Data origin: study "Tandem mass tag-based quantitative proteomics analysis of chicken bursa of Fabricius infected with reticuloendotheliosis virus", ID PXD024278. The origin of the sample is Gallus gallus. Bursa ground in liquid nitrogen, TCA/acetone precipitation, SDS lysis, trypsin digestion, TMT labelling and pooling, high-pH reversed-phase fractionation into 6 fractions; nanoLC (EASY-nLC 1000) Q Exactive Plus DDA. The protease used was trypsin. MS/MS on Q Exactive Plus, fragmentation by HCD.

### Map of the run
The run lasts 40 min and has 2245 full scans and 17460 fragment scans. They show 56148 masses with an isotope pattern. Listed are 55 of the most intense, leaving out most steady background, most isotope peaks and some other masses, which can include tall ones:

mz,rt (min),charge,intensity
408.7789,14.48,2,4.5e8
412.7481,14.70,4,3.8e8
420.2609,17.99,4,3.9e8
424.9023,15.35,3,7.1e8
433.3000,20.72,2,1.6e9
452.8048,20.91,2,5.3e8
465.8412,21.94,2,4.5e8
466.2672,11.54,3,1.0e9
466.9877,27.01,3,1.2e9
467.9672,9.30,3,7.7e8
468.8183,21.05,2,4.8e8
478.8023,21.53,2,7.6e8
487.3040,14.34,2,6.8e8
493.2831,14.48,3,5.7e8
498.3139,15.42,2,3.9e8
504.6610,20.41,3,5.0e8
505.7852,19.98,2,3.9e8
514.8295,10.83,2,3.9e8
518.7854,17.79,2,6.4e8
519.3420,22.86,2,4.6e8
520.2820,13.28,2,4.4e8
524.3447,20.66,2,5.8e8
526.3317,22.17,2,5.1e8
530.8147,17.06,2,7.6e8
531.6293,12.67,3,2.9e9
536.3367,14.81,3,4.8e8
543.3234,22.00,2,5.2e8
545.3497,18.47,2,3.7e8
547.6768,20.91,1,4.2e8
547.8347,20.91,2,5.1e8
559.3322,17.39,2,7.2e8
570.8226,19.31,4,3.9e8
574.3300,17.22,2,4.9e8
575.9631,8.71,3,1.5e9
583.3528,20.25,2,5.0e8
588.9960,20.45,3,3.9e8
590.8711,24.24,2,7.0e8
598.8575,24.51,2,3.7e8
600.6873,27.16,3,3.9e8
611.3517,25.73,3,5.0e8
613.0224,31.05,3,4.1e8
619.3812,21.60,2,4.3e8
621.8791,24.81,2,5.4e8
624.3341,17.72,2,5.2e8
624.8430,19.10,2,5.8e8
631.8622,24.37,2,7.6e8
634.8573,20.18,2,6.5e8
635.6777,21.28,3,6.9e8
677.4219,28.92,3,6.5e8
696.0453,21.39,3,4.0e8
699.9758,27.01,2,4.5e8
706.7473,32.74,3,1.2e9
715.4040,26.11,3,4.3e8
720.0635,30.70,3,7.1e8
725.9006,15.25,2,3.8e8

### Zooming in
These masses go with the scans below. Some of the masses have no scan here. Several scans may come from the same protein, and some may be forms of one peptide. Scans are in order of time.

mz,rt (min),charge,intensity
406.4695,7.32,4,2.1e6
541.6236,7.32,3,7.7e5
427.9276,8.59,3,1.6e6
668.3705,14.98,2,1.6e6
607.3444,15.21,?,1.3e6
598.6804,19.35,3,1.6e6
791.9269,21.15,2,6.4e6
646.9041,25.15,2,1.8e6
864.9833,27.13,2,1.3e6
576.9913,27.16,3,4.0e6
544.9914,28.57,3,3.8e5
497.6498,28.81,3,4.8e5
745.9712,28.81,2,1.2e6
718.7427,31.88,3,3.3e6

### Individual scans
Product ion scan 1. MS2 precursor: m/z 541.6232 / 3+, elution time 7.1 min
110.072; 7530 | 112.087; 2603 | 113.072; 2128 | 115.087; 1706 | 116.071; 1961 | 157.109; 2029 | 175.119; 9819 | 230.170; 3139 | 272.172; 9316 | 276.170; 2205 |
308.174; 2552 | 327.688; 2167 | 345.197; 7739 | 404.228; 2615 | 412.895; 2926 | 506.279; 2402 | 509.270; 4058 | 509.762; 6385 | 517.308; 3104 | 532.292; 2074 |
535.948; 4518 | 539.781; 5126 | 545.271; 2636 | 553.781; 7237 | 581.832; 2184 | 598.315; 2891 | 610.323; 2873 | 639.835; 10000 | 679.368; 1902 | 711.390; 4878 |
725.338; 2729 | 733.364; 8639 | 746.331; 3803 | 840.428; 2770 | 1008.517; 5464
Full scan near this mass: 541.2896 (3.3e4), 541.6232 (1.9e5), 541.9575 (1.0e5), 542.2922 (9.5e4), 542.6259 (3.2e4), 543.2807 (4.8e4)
Best hit: [+229.1629]-N[+0.9840]NRPAEGHLQTR
Assignment confidence: confident, 99%
Fragment annotation: 110.07 -> imm(H); 112.09 -> imm(R-NH3); 157.11 -> y1-H2O; 175.12 -> y1; 230.17 -> whole tag; 276.17 -> y2; 308.17 -> b3++; 327.69 -> y5++; 345.20 -> b1; 404.23 -> y3; 517.31 -> y4; 535.95 -> precursor-NH3+++; 545.27 -> b8-NH3++; 553.78 -> b8++; 598.32 -> b3-NH3; 610.32 -> b9++; 639.84 -> y11++; 711.39 -> y6; 840.43 -> y7; 1008.52 -> y9

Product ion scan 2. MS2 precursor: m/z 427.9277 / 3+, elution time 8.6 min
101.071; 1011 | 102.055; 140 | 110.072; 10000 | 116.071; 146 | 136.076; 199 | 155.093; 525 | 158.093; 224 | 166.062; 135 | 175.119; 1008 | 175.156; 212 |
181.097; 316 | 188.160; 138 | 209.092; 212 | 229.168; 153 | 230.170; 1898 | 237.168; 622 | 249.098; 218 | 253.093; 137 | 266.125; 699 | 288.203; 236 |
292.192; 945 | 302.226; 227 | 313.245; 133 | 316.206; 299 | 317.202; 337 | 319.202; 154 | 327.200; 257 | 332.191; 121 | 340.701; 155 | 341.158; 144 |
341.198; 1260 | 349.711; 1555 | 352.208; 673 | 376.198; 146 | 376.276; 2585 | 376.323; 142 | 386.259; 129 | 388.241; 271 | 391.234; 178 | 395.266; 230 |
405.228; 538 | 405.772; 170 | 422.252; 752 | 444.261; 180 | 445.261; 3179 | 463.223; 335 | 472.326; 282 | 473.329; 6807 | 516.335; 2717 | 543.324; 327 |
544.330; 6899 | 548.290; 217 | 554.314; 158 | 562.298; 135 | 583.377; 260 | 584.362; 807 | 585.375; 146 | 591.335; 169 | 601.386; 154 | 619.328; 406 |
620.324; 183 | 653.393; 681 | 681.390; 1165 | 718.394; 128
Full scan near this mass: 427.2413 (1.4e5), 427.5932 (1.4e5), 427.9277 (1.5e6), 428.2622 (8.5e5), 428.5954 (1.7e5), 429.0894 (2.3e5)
Best hit: [+229.1629]-SAGVHQPK[+229.1629]
Assignment confidence: confident, 99%
Fragment annotation: 101.07 -> imm(Q); 110.07 -> imm(H); 230.17 -> whole tag; 237.17 -> y2++; 266.13 -> internal-HQ; 317.20 -> b1; 332.19 -> b5-H2O++; 341.20 -> b5++; 376.28 -> y1; 388.24 -> b2; 405.23 -> b6++; 422.25 -> precursor-NH3+++; 445.26 -> b3; 473.33 -> y2; 516.34 -> a4; 544.33 -> b4; 583.38 -> y3-H2O; 584.36 -> y3-NH3; 601.39 -> y3; 653.39 -> a5; 681.39 -> b5

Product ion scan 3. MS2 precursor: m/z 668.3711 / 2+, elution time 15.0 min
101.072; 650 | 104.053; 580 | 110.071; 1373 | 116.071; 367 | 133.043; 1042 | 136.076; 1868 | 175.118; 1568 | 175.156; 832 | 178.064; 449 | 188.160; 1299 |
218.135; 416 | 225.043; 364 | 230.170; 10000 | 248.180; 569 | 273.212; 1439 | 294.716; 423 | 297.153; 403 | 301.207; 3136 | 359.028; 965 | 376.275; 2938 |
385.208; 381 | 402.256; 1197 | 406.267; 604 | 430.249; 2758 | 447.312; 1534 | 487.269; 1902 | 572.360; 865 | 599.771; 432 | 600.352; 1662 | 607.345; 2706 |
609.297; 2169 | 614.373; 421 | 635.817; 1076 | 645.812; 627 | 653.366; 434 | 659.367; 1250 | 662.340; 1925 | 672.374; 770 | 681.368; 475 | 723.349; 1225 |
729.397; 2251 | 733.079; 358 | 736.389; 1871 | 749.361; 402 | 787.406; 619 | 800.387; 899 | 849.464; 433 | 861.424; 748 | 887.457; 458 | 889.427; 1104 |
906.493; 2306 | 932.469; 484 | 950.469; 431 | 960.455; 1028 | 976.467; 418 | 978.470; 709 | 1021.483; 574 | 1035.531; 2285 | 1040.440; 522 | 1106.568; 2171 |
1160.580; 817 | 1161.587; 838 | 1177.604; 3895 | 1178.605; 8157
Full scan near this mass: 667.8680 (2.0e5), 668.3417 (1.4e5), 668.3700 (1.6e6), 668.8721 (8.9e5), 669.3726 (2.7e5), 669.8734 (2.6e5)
Best hit: [+229.1629]-AEGLEC[+57.0215]AK[+229.1629]
Assignment confidence: confident, 99%
Fragment annotation: 133.04 -> imm(C(cam)); 230.17 -> whole tag; 273.21 -> a1; 301.21 -> b1; 376.28 -> y1; 402.26 -> a2; 430.25 -> b2; 447.31 -> y2; 487.27 -> b3; 572.36 -> a4; 600.35 -> b4; 607.35 -> y3; 659.37 -> precursor-H2O++; 729.40 -> b5; 736.39 -> y4; 849.46 -> y5; 889.43 -> b6; 906.49 -> y6; 932.47 -> a7; 960.46 -> b7; 1035.53 -> y7

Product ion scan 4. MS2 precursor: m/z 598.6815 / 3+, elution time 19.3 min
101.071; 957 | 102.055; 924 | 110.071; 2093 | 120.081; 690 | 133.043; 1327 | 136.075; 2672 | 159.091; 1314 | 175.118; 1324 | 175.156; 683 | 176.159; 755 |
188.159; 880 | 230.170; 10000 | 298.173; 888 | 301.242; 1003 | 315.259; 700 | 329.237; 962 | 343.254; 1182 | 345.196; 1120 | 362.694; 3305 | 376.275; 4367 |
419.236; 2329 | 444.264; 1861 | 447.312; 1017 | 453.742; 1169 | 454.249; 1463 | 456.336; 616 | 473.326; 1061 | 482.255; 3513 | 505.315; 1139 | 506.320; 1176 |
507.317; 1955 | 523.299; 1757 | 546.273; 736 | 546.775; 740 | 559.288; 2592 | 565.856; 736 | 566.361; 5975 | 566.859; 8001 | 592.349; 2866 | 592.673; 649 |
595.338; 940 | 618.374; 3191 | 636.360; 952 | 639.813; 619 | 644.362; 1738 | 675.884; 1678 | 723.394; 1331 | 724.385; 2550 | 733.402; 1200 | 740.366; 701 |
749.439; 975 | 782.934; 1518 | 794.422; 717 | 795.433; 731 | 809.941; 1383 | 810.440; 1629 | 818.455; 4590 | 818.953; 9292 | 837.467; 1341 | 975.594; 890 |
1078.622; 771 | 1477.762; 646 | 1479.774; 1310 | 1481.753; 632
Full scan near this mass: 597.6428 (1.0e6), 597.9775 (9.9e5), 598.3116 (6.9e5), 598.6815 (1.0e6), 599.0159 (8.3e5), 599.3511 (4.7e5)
Best hit: [+229.1629]-VDDK[+229.1629]ELEMK[+229.1629]
Assignment confidence: confident, 99%
Fragment annotation: 102.06 -> imm(E); 230.17 -> whole tag; 301.24 -> a1; 329.24 -> b1; 376.28 -> y1; 444.26 -> b2; 507.32 -> y2; 523.30 -> b5++; 559.29 -> b3; 592.67 -> precursor-H2O+++; 618.37 -> y6++; 636.36 -> y3; 644.36 -> b7++; 675.88 -> y7++; 724.39 -> y8-H2O++; 733.40 -> y8++; 749.44 -> y4
Probably co-isolated: [+229.1629]-DHIELC[+57.0215]AMSEK[+229.1629], charge 3, m/z 597.64; its peaks: 482.26 -> b2; 505.32 -> y2; 592.35 -> y3; 595.34 -> b3; 794.42 -> y5; 837.47 -> b5

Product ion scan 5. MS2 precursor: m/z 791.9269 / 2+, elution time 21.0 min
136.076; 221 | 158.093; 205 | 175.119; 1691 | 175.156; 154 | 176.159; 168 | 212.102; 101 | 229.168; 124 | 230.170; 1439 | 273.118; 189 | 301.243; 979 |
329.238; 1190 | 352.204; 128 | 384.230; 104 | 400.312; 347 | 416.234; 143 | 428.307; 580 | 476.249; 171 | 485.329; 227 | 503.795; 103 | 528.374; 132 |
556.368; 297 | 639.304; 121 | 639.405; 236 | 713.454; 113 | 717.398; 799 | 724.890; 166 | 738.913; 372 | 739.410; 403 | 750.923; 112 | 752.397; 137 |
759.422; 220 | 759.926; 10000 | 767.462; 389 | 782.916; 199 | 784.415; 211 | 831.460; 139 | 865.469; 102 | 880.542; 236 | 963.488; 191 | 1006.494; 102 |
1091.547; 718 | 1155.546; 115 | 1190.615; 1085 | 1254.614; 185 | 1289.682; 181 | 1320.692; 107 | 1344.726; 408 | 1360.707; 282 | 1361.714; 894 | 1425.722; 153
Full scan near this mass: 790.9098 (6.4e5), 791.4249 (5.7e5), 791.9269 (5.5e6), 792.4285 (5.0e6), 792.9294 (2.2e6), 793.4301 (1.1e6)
Best hit: [+229.1629]-VVGAM[+15.9949]QLYSVDR
Assignment confidence: confident, 99%
Fragment annotation: 136.08 -> imm(Y); 158.09 -> y1-NH3; 175.12 -> y1; 230.17 -> whole tag; 273.12 -> y2-NH3; 301.24 -> a1; 329.24 -> b1; 400.31 -> a2; 428.31 -> b2; 476.25 -> y4; 485.33 -> b3; 528.37 -> a4; 556.37 -> b4; 639.30 -> y5; 639.41 -> b5-CH4SO; 752.40 -> y6; 759.93 -> precursor-CH4SO++; 767.46 -> b6-CH4SO; 782.92 -> precursor-H2O++; 831.46 -> b6; 880.54 -> b7-CH4SO; 963.49 -> y8-CH4SO; 1091.55 -> y10-CH4SO; 1155.55 -> y10; 1190.62 -> y11-CH4SO; 1254.61 -> y11

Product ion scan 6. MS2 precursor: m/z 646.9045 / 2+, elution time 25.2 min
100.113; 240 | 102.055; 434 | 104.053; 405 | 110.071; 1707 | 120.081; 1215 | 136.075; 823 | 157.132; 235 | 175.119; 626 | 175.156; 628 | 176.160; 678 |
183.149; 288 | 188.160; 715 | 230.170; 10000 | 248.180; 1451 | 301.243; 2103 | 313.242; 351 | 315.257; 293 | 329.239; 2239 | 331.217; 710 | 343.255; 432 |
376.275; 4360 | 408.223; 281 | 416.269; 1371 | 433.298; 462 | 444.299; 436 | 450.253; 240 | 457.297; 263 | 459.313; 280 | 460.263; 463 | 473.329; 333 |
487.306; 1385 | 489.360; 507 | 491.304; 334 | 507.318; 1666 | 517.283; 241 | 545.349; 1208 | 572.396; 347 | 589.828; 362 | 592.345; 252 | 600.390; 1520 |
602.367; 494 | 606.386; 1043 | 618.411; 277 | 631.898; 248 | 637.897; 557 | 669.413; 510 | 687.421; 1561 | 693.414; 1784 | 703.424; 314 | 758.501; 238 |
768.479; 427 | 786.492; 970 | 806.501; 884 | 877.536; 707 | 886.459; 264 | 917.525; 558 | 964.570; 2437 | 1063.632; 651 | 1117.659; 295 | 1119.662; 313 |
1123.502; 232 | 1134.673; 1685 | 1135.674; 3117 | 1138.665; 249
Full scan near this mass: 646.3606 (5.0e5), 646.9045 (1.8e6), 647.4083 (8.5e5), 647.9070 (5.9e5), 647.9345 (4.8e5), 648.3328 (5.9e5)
Best hit: [+229.1629]-VSALSVMK[+229.1629]
Assignment confidence: confident, 99%
Fragment annotation: 104.05 -> imm(M); 230.17 -> whole tag; 301.24 -> a1; 329.24 -> b1; 376.28 -> y1; 416.27 -> b2; 459.31 -> a3; 487.31 -> b3; 507.32 -> y2; 572.40 -> a4; 600.39 -> b4; 606.39 -> y3; 637.90 -> precursor-H2O++; 669.41 -> b5-H2O; 687.42 -> b5; 693.41 -> y4; 758.50 -> a6; 768.48 -> b6-H2O; 786.49 -> b6; 806.50 -> y5; 877.54 -> y6; 917.53 -> b7; 964.57 -> y7

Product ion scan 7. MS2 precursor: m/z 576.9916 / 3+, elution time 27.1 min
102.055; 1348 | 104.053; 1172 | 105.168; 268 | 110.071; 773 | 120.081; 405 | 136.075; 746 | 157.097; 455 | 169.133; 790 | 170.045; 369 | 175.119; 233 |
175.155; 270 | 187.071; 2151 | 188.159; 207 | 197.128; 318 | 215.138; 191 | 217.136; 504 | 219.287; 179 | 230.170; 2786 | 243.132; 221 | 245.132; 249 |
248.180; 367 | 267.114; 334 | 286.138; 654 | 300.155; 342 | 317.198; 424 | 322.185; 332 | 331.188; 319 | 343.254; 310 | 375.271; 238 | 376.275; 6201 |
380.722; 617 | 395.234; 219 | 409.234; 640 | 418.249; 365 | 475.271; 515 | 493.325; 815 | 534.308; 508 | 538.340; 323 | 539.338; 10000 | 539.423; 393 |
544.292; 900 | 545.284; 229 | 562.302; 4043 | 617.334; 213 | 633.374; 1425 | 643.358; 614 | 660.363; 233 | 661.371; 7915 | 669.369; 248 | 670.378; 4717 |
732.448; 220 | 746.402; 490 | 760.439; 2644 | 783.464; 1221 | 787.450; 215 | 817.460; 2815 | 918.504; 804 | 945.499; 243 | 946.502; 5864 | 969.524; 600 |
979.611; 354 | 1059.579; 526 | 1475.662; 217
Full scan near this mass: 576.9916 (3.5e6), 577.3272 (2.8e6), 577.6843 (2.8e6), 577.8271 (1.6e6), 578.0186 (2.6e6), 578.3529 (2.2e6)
Best hit: [+229.1629]-STGSVVGELMYK[+229.1629]
Assignment confidence: confident, 99%
Fragment annotation: 102.06 -> imm(E); 104.05 -> imm(M); 136.08 -> imm(Y); 157.10 -> internal-VG; 187.07 -> internal-GE; 215.14 -> internal-EL-CO; 217.14 -> internal-LM-CO; 230.17 -> whole tag; 243.13 -> internal-EL; 245.13 -> internal-LM; 286.14 -> internal-VGE; 300.16 -> internal-GEL; 317.20 -> b1; 376.28 -> y1; 418.25 -> b2; 475.27 -> b3; 534.31 -> a4; 539.34 -> y2; 544.29 -> b4-H2O; 562.30 -> b4; 633.37 -> a5; 643.36 -> b5-H2O; 661.37 -> b5; 670.38 -> y3; 732.45 -> a6; 760.44 -> b6; 783.46 -> y4; 817.46 -> b7; 918.50 -> a8; 946.50 -> b8; 969.52 -> y6; 1059.58 -> b9

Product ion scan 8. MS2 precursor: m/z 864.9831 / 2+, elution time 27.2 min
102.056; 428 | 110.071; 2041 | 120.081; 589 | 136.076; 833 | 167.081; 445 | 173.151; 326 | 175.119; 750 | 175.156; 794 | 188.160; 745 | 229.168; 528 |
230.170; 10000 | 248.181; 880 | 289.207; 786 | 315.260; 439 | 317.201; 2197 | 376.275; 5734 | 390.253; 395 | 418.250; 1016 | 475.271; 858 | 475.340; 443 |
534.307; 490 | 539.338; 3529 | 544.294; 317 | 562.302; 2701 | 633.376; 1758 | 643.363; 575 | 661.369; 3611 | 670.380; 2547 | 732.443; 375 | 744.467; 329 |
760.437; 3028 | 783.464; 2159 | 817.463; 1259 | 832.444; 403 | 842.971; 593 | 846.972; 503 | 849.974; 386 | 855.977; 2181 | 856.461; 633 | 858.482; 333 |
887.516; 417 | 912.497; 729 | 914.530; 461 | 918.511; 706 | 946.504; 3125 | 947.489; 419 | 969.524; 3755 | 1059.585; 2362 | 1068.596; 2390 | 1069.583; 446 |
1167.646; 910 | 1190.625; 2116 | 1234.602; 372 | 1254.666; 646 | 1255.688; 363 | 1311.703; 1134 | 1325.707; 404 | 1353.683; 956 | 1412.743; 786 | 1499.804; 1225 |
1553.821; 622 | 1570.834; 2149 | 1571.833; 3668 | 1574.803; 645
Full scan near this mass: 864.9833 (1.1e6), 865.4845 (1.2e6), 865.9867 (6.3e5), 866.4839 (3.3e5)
The same neutral mass as scan 7, in a different charge state and at about the same time. The peaks in common include that scan's b7, b8, b9, y1, y2, y3, y4 and y6.
Best hit: [+229.1629]-STGSVVGELMYK[+229.1629]
Assignment confidence: confident, 99%
Fragment annotation: 102.06 -> imm(E); 136.08 -> imm(Y); 230.17 -> whole tag; 289.21 -> a1; 317.20 -> b1; 376.28 -> y1; 390.25 -> a2; 418.25 -> b2; 475.27 -> b3; 534.31 -> a4; 539.34 -> y2; 544.29 -> b4-H2O; 562.30 -> b4; 633.38 -> a5; 643.36 -> b5-H2O; 661.37 -> b5; 670.38 -> y3; 732.44 -> a6; 760.44 -> b6; 783.46 -> y4; 817.46 -> b7; 855.98 -> precursor-H2O++; 856.46 -> precursor-NH3++; 912.50 -> y5; 918.51 -> a8; 946.50 -> b8; 969.52 -> y6; 1059.59 -> b9; 1068.60 -> y7; 1167.65 -> y8; 1190.63 -> b10; 1311.70 -> y10; 1353.68 -> b11; 1412.74 -> y11

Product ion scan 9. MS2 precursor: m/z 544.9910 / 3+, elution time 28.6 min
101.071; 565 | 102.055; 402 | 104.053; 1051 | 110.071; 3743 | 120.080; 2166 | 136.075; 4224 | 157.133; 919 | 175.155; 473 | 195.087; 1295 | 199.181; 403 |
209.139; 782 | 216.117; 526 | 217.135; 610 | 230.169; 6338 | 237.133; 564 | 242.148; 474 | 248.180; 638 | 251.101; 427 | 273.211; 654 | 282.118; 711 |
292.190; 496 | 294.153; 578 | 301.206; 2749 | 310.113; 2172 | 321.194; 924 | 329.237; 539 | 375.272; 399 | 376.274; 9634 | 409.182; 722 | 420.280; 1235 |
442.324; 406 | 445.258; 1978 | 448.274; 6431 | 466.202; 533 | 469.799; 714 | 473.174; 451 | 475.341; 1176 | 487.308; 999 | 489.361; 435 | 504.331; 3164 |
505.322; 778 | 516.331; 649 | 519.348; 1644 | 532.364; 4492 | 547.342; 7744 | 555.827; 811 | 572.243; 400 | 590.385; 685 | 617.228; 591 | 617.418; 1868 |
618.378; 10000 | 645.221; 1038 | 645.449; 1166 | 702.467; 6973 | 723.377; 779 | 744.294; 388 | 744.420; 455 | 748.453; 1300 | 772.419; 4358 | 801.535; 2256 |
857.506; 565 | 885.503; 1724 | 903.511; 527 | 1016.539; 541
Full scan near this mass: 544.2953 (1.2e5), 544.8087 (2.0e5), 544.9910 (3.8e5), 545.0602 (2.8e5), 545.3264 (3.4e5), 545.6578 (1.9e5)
Best hit: [+229.1629]-SQVPMIMLQK[+229.1629]
Assignment confidence: confident, 99%
Fragment annotation: 101.07 -> imm(Q); 104.05 -> imm(M); 230.17 -> whole tag; 376.27 -> y1; 445.26 -> b2; 487.31 -> y2-NH3; 504.33 -> y2; 516.33 -> a3; 617.42 -> y3; 744.42 -> a5; 748.45 -> y4; 772.42 -> b5; 857.51 -> a6; 885.50 -> b6; 1016.54 -> b7

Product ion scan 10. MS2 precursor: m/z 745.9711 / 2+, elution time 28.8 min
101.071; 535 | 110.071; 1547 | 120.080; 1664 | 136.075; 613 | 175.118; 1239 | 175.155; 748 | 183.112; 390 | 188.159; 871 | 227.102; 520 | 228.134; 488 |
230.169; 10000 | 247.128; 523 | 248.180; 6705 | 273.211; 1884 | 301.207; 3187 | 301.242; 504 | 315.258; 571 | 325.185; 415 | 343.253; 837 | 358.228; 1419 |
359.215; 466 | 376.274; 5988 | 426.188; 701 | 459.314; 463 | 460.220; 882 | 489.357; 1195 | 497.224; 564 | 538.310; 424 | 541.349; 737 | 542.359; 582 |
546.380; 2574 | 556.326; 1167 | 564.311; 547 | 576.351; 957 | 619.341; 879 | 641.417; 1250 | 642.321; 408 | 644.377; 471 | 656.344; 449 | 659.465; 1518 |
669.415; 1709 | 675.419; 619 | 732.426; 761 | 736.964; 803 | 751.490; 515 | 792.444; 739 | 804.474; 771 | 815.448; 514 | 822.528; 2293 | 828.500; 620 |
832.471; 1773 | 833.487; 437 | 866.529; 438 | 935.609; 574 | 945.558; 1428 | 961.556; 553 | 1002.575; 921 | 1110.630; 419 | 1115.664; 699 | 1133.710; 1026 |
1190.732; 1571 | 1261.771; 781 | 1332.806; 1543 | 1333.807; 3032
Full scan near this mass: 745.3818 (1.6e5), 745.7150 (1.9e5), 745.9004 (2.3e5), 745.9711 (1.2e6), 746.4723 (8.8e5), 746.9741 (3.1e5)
Best hit: [+229.1629]-AGPTIYLGLK[+229.1629]
Assignment confidence: confident, 99%
Fragment annotation: 136.08 -> imm(Y); 230.17 -> whole tag; 273.21 -> a1; 301.21 -> b1; 358.23 -> b2; 376.27 -> y1; 489.36 -> y2; 546.38 -> y3; 556.33 -> b4; 641.42 -> a5; 659.47 -> y4; 669.42 -> b5; 736.96 -> precursor-H2O++; 804.47 -> a6; 822.53 -> y5; 832.47 -> b6; 935.61 -> y6; 945.56 -> b7; 1002.58 -> b8; 1115.66 -> b9; 1133.71 -> y8; 1190.73 -> y9

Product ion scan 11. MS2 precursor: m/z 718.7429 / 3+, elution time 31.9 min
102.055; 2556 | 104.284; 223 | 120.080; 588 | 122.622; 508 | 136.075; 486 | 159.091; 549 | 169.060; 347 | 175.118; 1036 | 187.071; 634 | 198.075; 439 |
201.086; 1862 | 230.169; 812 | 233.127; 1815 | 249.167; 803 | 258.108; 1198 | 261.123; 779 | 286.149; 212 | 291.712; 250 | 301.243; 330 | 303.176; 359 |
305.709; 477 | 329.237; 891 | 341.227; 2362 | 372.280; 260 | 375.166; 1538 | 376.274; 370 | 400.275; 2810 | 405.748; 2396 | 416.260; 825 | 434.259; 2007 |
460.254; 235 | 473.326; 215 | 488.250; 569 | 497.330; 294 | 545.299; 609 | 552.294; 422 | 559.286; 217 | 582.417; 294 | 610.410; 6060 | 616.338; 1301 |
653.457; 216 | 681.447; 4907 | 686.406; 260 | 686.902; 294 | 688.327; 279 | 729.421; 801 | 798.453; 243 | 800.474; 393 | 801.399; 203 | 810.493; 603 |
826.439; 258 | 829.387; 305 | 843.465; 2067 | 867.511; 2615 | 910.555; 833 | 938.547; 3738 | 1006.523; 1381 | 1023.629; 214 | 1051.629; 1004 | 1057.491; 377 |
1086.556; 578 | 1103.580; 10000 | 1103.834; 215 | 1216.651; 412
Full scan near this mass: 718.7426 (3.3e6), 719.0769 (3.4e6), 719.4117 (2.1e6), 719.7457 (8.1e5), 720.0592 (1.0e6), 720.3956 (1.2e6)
Best hit: [+229.1629]-VAPLAEGALPYNLAELQR
Assignment confidence: confident, 99%
Fragment annotation: 102.06 -> imm(E); 136.08 -> imm(Y); 169.06 -> internal-EG-H2O; 175.12 -> y1; 187.07 -> internal-EG; 201.09 -> internal-AE; 230.17 -> whole tag; 233.13 -> internal-PY-CO; 258.11 -> internal-AEG; 261.12 -> internal-PY; 286.15 -> y2-NH3; 301.24 -> a1; 303.18 -> y2; 329.24 -> b1; 372.28 -> a2; 375.17 -> internal-PYN; 400.28 -> b2; 416.26 -> y3; 488.25 -> internal-LPYN; 497.33 -> b3; 545.30 -> y4; 552.29 -> y9++; 559.29 -> internal-PYNLA; 582.42 -> a4; 610.41 -> b4; 616.34 -> y5; 681.45 -> b5; 688.33 -> internal-PYNLAE; 729.42 -> y6; 810.49 -> b6; 826.44 -> y7-NH3; 843.47 -> y7; 867.51 -> b7; 910.56 -> a8; 938.55 -> b8; 1006.52 -> y8; 1051.63 -> b9; 1086.56 -> y9-NH3; 1103.58 -> y9

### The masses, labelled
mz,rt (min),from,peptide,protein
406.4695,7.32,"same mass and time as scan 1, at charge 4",[+229.1629]-N[+0.9840]NRPAEGHLQTR,a variant or close relative of CLTC
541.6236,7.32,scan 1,[+229.1629]-N[+0.9840]NRPAEGHLQTR,a variant or close relative of CLTC
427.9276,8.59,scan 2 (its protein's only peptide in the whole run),[+229.1629]-SAGVHQPK[+229.1629],PTPRJ (rests on one peptide)
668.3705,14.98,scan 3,[+229.1629]-AEGLEC[+57.0215]AK[+229.1629],VWF
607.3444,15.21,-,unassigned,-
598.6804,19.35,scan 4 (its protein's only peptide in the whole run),[+229.1629]-VDDK[+229.1629]ELEMK[+229.1629],FBH1 (rests on one peptide)
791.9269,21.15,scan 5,[+229.1629]-VVGAM[+15.9949]QLYSVDR,CLTC
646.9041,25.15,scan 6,[+229.1629]-VSALSVMK[+229.1629],SLC25A12
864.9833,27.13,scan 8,[+229.1629]-STGSVVGELMYK[+229.1629],SLC25A12
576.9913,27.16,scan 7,[+229.1629]-STGSVVGELMYK[+229.1629],SLC25A12
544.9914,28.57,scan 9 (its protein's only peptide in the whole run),[+229.1629]-SQVPMIMLQK[+229.1629],TRAF3 (rests on one peptide)
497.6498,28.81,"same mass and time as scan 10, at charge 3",[+229.1629]-AGPTIYLGLK[+229.1629],VWF
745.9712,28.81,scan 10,[+229.1629]-AGPTIYLGLK[+229.1629],VWF
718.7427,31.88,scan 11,[+229.1629]-VAPLAEGALPYNLAELQR,SLC25A12

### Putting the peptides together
- Scans 1 and 5: 2 peptides of Clathrin heavy chain (CLTC, A0A8V1ABS2) or of its close relatives.
- Scans 3 and 10: 2 peptides of von Willebrand factor (VWF, F5XVB5). These scans cover residues 780-787 and 1314-1323 of its 2800 residues.
- Scans 6, 7, 8 and 11: 3 peptides of Solute carrier family 25 member 12 (SLC25A12, A0A8V0ZPU4). These scans cover residues 293-310, 361-372 and 468-475 of its 676 residues.